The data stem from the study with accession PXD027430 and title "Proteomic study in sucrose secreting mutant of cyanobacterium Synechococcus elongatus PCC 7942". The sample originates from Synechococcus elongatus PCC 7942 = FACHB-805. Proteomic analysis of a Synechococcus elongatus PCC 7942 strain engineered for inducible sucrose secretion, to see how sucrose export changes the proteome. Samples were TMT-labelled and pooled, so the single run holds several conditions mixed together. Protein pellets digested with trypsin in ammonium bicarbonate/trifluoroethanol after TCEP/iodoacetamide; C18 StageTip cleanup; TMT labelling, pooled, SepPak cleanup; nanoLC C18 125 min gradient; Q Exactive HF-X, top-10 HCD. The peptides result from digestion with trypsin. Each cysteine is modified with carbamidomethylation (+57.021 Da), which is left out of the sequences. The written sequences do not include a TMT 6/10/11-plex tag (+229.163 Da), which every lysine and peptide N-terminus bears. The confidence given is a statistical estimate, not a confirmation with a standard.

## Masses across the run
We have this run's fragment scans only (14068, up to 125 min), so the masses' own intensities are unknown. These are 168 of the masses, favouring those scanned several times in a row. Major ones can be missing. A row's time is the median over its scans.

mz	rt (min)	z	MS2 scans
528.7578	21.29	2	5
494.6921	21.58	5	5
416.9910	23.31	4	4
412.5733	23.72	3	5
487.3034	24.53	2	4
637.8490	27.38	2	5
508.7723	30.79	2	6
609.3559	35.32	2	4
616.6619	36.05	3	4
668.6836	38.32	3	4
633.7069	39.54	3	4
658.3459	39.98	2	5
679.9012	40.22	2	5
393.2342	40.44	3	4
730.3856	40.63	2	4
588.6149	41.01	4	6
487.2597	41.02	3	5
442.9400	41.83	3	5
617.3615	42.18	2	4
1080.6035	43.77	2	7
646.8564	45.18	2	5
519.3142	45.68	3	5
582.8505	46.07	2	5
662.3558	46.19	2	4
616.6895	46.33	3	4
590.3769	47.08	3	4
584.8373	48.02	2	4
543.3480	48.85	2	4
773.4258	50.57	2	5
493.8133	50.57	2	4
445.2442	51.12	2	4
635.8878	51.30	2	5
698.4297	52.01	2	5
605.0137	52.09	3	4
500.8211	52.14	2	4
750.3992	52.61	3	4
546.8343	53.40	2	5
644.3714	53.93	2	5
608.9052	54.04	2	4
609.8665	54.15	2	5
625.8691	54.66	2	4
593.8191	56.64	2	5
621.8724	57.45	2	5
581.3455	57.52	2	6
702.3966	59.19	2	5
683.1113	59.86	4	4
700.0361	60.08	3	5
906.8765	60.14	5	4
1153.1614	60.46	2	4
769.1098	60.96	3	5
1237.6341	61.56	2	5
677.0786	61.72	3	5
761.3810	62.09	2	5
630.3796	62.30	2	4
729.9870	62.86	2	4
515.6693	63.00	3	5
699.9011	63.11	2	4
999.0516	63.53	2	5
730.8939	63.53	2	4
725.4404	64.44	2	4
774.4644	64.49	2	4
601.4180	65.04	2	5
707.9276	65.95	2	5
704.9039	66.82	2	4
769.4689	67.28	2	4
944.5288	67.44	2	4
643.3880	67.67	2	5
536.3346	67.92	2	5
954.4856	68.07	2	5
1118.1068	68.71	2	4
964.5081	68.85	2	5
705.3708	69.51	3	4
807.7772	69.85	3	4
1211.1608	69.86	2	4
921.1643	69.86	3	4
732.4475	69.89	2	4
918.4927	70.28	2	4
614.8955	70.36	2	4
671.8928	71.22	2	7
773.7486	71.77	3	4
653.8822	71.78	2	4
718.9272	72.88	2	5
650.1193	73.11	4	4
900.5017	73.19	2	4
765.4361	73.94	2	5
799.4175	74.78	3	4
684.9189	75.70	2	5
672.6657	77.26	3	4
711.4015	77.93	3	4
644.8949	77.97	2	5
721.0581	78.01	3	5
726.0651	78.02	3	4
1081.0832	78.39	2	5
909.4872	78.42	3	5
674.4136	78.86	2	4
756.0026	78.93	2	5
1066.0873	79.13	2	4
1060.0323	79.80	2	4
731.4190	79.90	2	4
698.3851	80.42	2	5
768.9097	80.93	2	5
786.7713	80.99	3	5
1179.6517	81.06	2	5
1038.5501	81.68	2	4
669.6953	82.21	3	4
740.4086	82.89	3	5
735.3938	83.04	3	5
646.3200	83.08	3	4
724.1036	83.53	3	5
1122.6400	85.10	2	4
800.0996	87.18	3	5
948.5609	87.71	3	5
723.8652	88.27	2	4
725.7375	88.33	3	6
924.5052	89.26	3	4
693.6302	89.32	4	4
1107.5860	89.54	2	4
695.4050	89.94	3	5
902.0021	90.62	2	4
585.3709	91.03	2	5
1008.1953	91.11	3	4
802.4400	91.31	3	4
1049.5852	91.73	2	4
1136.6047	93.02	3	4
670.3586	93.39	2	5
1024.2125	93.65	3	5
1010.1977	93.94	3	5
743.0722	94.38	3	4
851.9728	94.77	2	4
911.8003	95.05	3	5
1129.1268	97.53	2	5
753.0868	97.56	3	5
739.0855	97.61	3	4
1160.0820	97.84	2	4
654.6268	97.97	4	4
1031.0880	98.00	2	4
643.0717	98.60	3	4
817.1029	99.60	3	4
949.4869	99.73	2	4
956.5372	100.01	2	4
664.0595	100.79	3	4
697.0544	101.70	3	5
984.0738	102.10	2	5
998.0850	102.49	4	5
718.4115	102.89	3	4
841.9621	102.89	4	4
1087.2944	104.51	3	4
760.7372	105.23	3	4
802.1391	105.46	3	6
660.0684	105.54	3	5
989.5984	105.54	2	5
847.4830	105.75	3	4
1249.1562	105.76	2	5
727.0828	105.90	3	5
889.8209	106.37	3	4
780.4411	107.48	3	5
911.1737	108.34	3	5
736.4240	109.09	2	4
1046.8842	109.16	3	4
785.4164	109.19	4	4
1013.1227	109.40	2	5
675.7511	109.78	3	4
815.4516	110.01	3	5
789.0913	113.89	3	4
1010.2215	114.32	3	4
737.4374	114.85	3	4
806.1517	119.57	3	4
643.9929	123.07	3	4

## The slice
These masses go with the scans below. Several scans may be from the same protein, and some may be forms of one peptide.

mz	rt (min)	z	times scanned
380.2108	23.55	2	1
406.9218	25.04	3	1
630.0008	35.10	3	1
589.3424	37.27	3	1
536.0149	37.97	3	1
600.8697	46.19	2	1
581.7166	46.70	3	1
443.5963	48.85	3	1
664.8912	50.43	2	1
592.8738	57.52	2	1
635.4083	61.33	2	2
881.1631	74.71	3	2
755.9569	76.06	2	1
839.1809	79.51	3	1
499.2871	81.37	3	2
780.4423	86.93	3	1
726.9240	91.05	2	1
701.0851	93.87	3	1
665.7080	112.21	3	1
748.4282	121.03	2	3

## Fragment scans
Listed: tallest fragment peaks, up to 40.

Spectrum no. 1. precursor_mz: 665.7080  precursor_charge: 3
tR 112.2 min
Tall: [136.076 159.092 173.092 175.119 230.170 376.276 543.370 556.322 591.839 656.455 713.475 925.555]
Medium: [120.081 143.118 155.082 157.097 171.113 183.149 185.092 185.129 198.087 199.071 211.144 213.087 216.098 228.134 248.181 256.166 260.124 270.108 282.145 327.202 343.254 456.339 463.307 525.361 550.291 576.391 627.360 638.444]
Marked peaks: 173.092 (y2), 260.124 (y3), 343.254 (b1), 456.339 (b2), 543.370 (b3), 656.455 (b4), 713.475 (b5), 925.555 (b7), 155.082 (y2-H2O), 525.361 (b3-H2O), 638.444 (b4-H2O), 143.118 (LG-CO internal), 157.097 (SP-CO internal), 171.113 (LG internal), 185.092 (SP internal), 185.129 (AI internal), 198.087 (QS-H2O internal), 213.087 (PD internal), 216.098 (QS internal), 228.134 (VQ internal), 256.166 (AAI internal), 270.108 (GPD internal), 327.202 (AAAI internal), 159.092 (immonium W), 230.170 (intact tag)
Putative peptide: LISLGPDWAAAIAVQSPG
Conf.: very likely

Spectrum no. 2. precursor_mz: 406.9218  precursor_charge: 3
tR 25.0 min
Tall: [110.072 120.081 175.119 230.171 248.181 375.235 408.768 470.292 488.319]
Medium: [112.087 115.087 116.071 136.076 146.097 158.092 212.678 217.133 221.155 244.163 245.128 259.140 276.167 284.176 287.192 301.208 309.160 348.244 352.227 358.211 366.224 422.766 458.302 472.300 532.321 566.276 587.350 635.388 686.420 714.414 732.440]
Marked peaks: 175.119 (y1), 276.167 (y2), 375.235 (y3), 488.319 (y4), 635.388 (y5), 732.440 (y6), 244.163 (b2^2), 366.224 (b4^2), 422.766 (b5^2), 472.300 (b6^2), 158.092 (y1-NH3), 259.140 (y2-NH3), 358.211 (y3-NH3), 470.292 (b2-NH3), 284.176 (b3-NH3^2), 714.414 (b4-NH3), 217.133 (PF-CO internal), 245.128 (PF internal), 112.087 (immonium R-NH3), 120.081 (immonium F), 230.171 (intact tag)
Putative peptide: TRPFIVTR
Conf.: near certain

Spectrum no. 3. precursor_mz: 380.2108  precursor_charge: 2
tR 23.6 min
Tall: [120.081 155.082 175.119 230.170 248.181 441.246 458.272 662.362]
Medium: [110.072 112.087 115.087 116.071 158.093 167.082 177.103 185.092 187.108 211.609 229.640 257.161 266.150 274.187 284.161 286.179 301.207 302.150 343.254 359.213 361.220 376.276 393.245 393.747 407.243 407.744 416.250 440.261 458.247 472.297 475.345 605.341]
Marked peaks: -
Putative peptide: unidentified

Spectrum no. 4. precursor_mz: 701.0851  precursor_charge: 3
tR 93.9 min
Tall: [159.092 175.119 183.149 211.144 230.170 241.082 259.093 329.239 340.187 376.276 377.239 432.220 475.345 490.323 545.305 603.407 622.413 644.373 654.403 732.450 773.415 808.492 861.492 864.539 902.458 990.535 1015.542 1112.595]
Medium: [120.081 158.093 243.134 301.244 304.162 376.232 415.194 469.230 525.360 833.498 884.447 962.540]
Marked peaks: 376.276 (y1), 475.345 (y2), 622.413 (y3), 808.492 (y4), 329.239 (b1), 525.360 (b3), 654.403 (b4), 864.539 (b6), 301.244 (a1), 340.187 (EPL internal), 120.081 (immonium F), 159.092 (immonium W), 230.170 (intact tag)
Putative peptide: VPVEPLLSTQWFVK
Conf.: near certain
Likely also present: FLLEEEPLEEVLQER/3 at m/z 701.38, with 175.119 (y1), 304.162 (y2), 432.220 (y3), 490.323 (b2), 545.305 (y4), 603.407 (b3), 644.373 (y5), 732.450 (b4), 773.415 (y6), 861.492 (b5), 902.458 (y7), 990.535 (b6), 1015.542 (y8), 1112.595 (y9)

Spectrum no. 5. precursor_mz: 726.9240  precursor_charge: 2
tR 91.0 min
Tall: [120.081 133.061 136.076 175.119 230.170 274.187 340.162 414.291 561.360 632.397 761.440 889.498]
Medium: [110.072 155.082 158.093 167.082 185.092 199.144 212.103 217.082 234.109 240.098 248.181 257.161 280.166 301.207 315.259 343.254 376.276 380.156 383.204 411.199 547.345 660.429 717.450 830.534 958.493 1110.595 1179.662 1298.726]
Marked peaks: 175.119 (y1), 274.187 (y2), 1110.595 (y10), 343.254 (b1), 547.345 (b3), 660.429 (b4), 717.450 (b5), 830.534 (b6), 1179.662 (b9), 158.093 (y1-NH3), 257.161 (y2-NH3), 315.259 (a1), 120.081 (immonium F), 230.170 (intact tag)
Putative peptide: IFGLGLFSDVR
Conf.: near certain

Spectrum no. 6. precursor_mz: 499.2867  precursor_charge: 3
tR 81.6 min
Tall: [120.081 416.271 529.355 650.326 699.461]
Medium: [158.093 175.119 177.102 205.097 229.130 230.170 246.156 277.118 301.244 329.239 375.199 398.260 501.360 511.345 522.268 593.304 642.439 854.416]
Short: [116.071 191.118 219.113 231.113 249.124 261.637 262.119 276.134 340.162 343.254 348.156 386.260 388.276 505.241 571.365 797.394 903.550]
Marked peaks: 175.119 (y1), 246.156 (y2), 375.199 (y3), 522.268 (y4), 261.637 (y4^2), 593.304 (y5), 650.326 (y6), 797.394 (y7), 854.416 (y8), 329.239 (b1), 416.271 (b2), 529.355 (b3), 642.439 (b4), 699.461 (b5), 903.550 (b7), 158.093 (y1-NH3), 229.130 (y2-NH3), 505.241 (y4-NH3), 398.260 (b2-H2O), 511.345 (b3-H2O), 301.244 (a1), 388.276 (a2), 501.360 (a3), 177.102 (GF-CO internal), 191.118 (AF-CO internal), 205.097 (GF internal), 219.113 (AF internal), 249.124 (FE-CO internal), 262.119 (GFG internal), 276.134 (FGA internal), 277.118 (FE internal), 348.156 (AFE internal), 120.081 (immonium F), 230.170 (intact tag)
Putative peptide: VSILGFGAFEAR
Conf.: near certain

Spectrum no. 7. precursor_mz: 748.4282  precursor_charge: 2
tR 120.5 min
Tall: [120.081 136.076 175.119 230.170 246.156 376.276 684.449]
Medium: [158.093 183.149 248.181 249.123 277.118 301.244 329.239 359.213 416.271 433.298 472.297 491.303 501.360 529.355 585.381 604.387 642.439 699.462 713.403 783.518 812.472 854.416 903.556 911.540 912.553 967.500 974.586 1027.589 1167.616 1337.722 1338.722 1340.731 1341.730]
Same neutral mass as scan 6, at another charge, but 39 min later. Shared peaks include that scan's b2, b3, b4, b5, b7, y1, y2 and y8.
Marked peaks: 175.119 (y1), 246.156 (y2), 854.416 (y8), 967.500 (y9), 1167.616 (y11), 329.239 (b1), 416.271 (b2), 529.355 (b3), 642.439 (b4), 699.462 (b5), 903.556 (b7), 974.586 (b8), 158.093 (y1-NH3), 301.244 (a1), 501.360 (a3), 249.123 (FE-CO internal), 277.118 (FE internal), 120.081 (immonium F), 230.170 (intact tag)
Putative peptide: VSILGFGAFEAR
Conf.: near certain
Likely also present: LEIVVEDAQVDTVIDK/3 at m/z 748.76, with 376.276 (y1), 472.297 (b2), 491.303 (y2), 585.381 (b3), 604.387 (y3), 684.449 (b4), 783.518 (b5), 1027.589 (b7)

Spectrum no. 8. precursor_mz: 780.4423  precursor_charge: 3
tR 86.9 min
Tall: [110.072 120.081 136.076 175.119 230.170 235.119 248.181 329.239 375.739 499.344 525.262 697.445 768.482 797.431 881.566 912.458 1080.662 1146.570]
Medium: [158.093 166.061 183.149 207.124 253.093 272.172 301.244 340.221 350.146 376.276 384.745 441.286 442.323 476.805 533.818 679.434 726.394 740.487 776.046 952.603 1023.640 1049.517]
Marked peaks: 175.119 (y1), 726.394 (y6), 797.431 (y7), 912.458 (y8), 1049.517 (y9), 525.262 (y9^2), 1146.570 (y10), 329.239 (b1), 442.323 (b2), 499.344 (b3), 697.445 (b5), 768.482 (b6), 881.566 (b7), 952.603 (b8), 1023.640 (b9), 1080.662 (b10), 158.093 (y1-NH3), 679.434 (b5-H2O), 301.244 (a1), 740.487 (a6), 207.124 (PH-CO internal), 235.119 (PH internal), 253.093 (HD internal), 350.146 (PHD internal), 110.072 (immonium H), 120.081 (immonium F), 230.170 (intact tag)
Putative peptide: VLGPTAIAAGLPHDASFLFGR
Conf.: near certain

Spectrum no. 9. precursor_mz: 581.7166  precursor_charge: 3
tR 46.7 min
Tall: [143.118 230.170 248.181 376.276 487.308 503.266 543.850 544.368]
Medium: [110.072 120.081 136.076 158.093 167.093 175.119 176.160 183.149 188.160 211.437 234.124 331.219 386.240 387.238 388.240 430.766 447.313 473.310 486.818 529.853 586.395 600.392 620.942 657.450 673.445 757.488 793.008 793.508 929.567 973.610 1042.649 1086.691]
Marked peaks: 376.276 (y1), 447.313 (y2), 544.368 (y3), 657.450 (y4), 620.942 (y7^2), 331.219 (b1), 388.240 (b2), 503.266 (b3), 430.766 (b4^2), 973.610 (b5), 487.308 (b5^2), 1086.691 (b6), 543.850 (b6^2), 600.392 (b7^2), 230.170 (intact tag)
Putative peptide: TGDKILIPAK
Conf.: near certain

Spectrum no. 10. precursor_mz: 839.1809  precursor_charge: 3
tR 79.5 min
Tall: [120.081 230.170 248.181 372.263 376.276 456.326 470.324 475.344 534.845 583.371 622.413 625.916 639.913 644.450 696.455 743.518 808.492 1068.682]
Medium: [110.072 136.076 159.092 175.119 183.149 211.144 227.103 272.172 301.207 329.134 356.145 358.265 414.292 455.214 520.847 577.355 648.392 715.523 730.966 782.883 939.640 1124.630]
Against scan 4, this peptide measures about 414.29 Da heavier. Recurring here: that scan's y1, y2, y3 and y4. Moved by the same mass: scan 4's b1 to 743.518 (b3 here), b3 to 939.640 (b5 here), b4 to 1068.682 (b6 here).
Marked peaks: 376.276 (y1), 475.344 (y2), 622.413 (y3), 808.492 (y4), 1124.630 (y7), 644.450 (b2), 743.518 (b3), 372.263 (b3^2), 939.640 (b5), 470.324 (b5^2), 1068.682 (b6), 534.845 (b6^2), 583.371 (b7^2), 639.913 (b8^2), 696.455 (b9^2), 358.265 (y1-H2O), 730.966 (b10-H2O^2), 715.523 (a3), 183.149 (PL-CO internal), 211.144 (PL internal), 227.103 (EP internal), 120.081 (immonium F), 159.092 (immonium W), 230.170 (intact tag)
Putative peptide: GKVPVEPLLSTQWFVK
Conf.: near certain

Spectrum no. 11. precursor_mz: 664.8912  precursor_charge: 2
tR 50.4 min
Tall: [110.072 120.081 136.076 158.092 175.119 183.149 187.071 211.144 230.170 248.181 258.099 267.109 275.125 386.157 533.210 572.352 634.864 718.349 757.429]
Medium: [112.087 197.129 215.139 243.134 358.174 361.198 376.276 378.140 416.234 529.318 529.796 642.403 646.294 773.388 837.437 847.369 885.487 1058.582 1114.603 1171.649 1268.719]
Marked peaks: 175.119 (y1), 572.352 (y5), 416.234 (b2), 529.318 (b3), 642.403 (b4), 757.429 (b5), 885.487 (b6), 158.092 (y1-NH3), 112.087 (immonium R-NH3), 230.170 (intact tag)
Putative peptide: GELIDQVAVR
Conf.: near certain

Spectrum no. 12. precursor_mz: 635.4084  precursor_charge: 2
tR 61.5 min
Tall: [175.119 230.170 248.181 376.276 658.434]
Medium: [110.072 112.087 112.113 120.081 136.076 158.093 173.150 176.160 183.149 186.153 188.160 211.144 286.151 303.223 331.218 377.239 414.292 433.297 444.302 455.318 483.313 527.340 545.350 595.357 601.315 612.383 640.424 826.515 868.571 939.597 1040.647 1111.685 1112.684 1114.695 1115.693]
Marked peaks: 175.119 (y1), 612.383 (y5), 826.515 (y7), 939.597 (y8), 331.218 (b1), 444.302 (b2), 545.350 (b3), 658.434 (b4), 868.571 (b6), 158.093 (y1-NH3), 286.151 (y2-NH3), 595.357 (y5-NH3), 527.340 (b3-H2O), 640.424 (b4-H2O), 303.223 (a1), 112.087 (immonium R-NH3), 230.170 (intact tag)
Putative peptide: TITLPLVQR
Conf.: near certain

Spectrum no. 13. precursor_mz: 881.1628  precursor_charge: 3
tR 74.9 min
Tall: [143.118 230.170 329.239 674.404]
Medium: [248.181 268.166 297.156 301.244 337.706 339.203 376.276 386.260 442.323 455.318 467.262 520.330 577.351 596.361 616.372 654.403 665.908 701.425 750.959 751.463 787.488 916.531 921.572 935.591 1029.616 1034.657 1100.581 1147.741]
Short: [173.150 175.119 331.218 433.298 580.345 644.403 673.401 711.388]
Marked peaks: 376.276 (y1), 433.298 (y2), 596.361 (y3), 711.388 (y4), 1100.581 (y15^2), 329.239 (b1), 442.323 (b2), 654.403 (b4), 301.244 (a1), 230.170 (intact tag)
Putative peptide: VLPDSVIQETFKDDYGK
Conf.: very likely

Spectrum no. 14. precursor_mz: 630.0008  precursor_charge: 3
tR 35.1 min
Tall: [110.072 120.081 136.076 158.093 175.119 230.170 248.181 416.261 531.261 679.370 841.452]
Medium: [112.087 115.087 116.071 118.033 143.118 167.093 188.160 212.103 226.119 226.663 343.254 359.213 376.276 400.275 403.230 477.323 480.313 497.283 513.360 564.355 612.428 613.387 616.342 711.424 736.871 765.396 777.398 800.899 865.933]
Marked peaks: 175.119 (y1), 416.261 (y4), 616.342 (y6), 841.452 (y8), 679.370 (y12^2), 765.396 (y14^2), 359.213 (b1), 531.261 (b3), 777.398 (b5), 736.871 (b11^2), 800.899 (b13^2), 158.093 (y1-NH3), 226.119 (PQ internal), 112.087 (immonium R-NH3), 120.081 (immonium F), 230.170 (intact tag)
Putative peptide: EGDVFNRPQAEAGLR
Conf.: near certain

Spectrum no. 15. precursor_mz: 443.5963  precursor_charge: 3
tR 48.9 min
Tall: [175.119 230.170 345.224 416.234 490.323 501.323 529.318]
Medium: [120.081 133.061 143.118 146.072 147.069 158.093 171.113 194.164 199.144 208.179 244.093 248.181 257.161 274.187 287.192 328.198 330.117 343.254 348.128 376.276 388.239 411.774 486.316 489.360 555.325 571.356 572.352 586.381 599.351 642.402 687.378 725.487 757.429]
Same neutral mass as scan 11, at another charge, but 2 min earlier. Shared peaks include scan 11's b2, b3, b4, b5, y1 and y5.
Marked peaks: 175.119 (y1), 274.187 (y2), 345.224 (y3), 572.352 (y5), 687.378 (y6), 287.192 (b1), 416.234 (b2), 529.318 (b3), 642.402 (b4), 757.429 (b5), 158.093 (y1-NH3), 257.161 (y2-NH3), 328.198 (y3-NH3), 555.325 (y5-NH3), 388.239 (a2), 501.323 (a3), 143.118 (VA-CO internal), 171.113 (VA internal), 244.093 (DQ internal), 230.170 (intact tag)
Putative peptide: GELIDQVAVR
Conf.: near certain

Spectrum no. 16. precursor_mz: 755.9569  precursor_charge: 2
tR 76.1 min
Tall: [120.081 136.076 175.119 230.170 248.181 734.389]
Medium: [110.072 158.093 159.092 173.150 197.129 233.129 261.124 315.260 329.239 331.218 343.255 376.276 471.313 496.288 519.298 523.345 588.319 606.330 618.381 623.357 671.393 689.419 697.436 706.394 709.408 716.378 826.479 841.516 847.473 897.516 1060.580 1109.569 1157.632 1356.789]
Marked peaks: 523.345 (y2), 709.408 (y4), 343.255 (b1), 471.313 (b2), 618.381 (b3), 689.419 (b4), 841.516 (b6-H2O), 315.260 (a1), 120.081 (immonium F), 230.170 (intact tag)
Putative peptide: IQFAIGEKF
Conf.: near certain

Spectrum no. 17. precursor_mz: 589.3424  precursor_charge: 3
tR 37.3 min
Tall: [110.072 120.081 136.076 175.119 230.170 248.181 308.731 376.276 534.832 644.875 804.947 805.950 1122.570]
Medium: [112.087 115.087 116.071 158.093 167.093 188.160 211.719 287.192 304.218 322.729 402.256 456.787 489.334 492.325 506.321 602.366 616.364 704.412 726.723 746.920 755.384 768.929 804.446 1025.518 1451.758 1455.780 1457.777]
Marked peaks: 175.119 (y1), 755.384 (y7), 1025.518 (y11), 1122.570 (y12), 287.192 (b1), 322.729 (b2^2), 456.787 (b6^2), 506.321 (b7^2), 534.832 (b8^2), 616.364 (b9^2), 644.875 (b10^2), 746.920 (b12^2), 158.093 (y1-NH3), 112.087 (immonium R-NH3), 120.081 (immonium F), 136.076 (immonium Y), 230.170 (intact tag)
Putative peptide: GKPGGGVGYGFGVR
Conf.: near certain

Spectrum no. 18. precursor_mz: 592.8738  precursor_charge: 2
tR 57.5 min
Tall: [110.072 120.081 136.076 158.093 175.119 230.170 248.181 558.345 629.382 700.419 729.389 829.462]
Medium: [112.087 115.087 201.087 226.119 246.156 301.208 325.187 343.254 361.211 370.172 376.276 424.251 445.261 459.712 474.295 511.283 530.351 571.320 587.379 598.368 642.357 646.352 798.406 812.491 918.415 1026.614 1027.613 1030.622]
Marked peaks: 175.119 (y1), 598.368 (y6), 361.211 (b1), 474.295 (b2), 587.379 (b3), 812.491 (b6), 158.093 (y1-NH3), 226.119 (PGA internal), 325.187 (PGAV internal), 112.087 (immonium R-NH3), 230.170 (intact tag)
Putative peptide: MILPGAVVR
Conf.: near certain

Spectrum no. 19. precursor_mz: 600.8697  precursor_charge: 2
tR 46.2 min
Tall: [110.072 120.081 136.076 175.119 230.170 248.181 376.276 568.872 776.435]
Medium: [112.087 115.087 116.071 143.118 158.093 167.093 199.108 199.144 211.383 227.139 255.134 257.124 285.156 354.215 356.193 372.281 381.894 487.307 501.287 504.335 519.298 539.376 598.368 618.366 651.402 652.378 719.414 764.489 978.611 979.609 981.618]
Marked peaks: 175.119 (y1), 598.368 (y6), 158.093 (y1-NH3), 539.376 (b3-CH4SO), 764.489 (b6-CH4SO), 568.872 (prec-CH4SO^2), 112.087 (immonium R-NH3), 230.170 (intact tag)
Putative peptide: M[+15.9949]ILPGAVVR
Conf.: very likely
Likely also present: STTVTGVEM[+15.9949]FQK/3 at m/z 601.33, with 376.276 (y1), 504.335 (y2), 519.298 (b3), 618.366 (b4), 651.402 (y3), 719.414 (b5), 776.435 (b6)

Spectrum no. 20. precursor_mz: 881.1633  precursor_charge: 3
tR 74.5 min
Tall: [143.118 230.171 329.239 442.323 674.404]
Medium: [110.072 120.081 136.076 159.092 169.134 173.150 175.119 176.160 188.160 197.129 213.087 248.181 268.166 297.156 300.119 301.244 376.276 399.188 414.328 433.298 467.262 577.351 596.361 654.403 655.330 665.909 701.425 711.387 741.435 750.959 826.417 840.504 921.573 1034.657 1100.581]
Same precursor as scan 13 and at about the same time. Shared peaks include that scan's b1, b2, b4, y1, y2, y3, y4 and y15^2.
Marked peaks: 376.276 (y1), 433.298 (y2), 596.361 (y3), 711.387 (y4), 826.417 (y5), 1100.581 (y15^2), 329.239 (b1), 442.323 (b2), 654.403 (b4), 741.435 (b5), 840.504 (b6), 301.244 (a1), 414.328 (a2), 300.119 (PDS internal), 399.188 (PDSV internal), 120.081 (immonium F), 136.076 (immonium Y), 230.171 (intact tag)
Putative peptide: VLPDSVIQETFKDDYGK
Conf.: near certain

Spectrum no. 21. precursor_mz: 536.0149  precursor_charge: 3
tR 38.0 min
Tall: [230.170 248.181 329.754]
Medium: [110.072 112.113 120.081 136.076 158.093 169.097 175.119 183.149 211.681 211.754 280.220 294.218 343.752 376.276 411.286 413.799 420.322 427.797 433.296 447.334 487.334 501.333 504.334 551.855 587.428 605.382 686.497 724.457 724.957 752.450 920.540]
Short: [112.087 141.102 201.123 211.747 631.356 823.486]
Marked peaks: 376.276 (y1), 433.296 (y2), 504.334 (y3), 605.382 (y4), 752.450 (y5), 823.486 (y6), 920.540 (y7), 587.428 (b1), 294.218 (b1^2), 686.497 (b2), 343.752 (b2^2), 427.797 (b4^2), 501.333 (b5^2), 551.855 (b6^2), 120.081 (immonium F), 230.170 (intact tag)
Putative peptide: KVPAFTAGK
Conf.: near certain

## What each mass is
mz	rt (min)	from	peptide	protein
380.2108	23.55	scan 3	not assigned	-
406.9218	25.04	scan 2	TRPFIVTR	Outer envelope membrane protein (Q31PR1)
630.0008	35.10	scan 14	EGDVFNRPQAEAGLR	Outer envelope membrane protein (Q31PR1)
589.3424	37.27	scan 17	GKPGGGVGYGFGVR	Outer envelope membrane protein (Q31PR1)
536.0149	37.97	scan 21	KVPAFTAGK	Bacterial nucleoid protein Hbs (Q31KZ1)
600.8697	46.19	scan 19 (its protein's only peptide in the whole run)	M[+15.9949]ILPGAVVR	DUF3252 domain-containing protein (Q31KY2) (rests on one peptide)
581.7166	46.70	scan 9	TGDKILIPAK	Bacterial nucleoid protein Hbs (Q31KZ1)
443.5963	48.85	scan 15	GELIDQVAVR	Bacterial nucleoid protein Hbs (Q31KZ1)
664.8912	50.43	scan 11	GELIDQVAVR	Bacterial nucleoid protein Hbs (Q31KZ1)
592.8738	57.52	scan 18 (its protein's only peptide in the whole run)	MILPGAVVR	DUF3252 domain-containing protein (Q31KY2) (rests on one peptide)
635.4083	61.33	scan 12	TITLPLVQR	valS
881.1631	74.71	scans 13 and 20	VLPDSVIQETFKDDYGK	Outer envelope membrane protein (Q31PR1)
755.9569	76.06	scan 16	IQFAIGEKF	Outer envelope membrane protein (Q31PR1)
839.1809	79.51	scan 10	GKVPVEPLLSTQWFVK	valS
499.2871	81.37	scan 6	VSILGFGAFEAR	Bacterial nucleoid protein Hbs (Q31KZ1)
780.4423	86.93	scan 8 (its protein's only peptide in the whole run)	VLGPTAIAAGLPHDASFLFGR	proton-translocating NAD(P)(+) transhydrogenase (Q31MS7) (rests on one peptide)
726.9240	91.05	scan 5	IFGLGLFSDVR	Outer envelope membrane protein (Q31PR1)
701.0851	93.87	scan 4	VPVEPLLSTQWFVK	valS
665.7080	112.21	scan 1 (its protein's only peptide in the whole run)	LISLGPDWAAAIAVQSPG	Uncharacterized protein (Q31L70) (rests on one peptide)
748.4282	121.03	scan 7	VSILGFGAFEAR	Bacterial nucleoid protein Hbs (Q31KZ1)

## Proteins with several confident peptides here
- Scans 2, 5, 13, 14, 16, 17 and 20: 6 peptides of Outer envelope membrane protein (Synpcc7942_0928, Q31PR1). These scans cover residues 206-222, 297-304, 310-324, 326-336, 678-691 and 713-721 of its 721 residues.
- Scans 4, 10 and 12: 3 peptides of Valine--tRNA ligase (valS, Q5N3J4). These scans cover residues 249-257 and 352-367 of its 909 residues.
- Scans 6, 7, 9, 11, 15 and 21: 4 peptides of Bacterial nucleoid protein Hbs (Synpcc7942_2248, Q31KZ1). These scans cover residues 4-13, 42-53 and 65-83 of its 91 residues.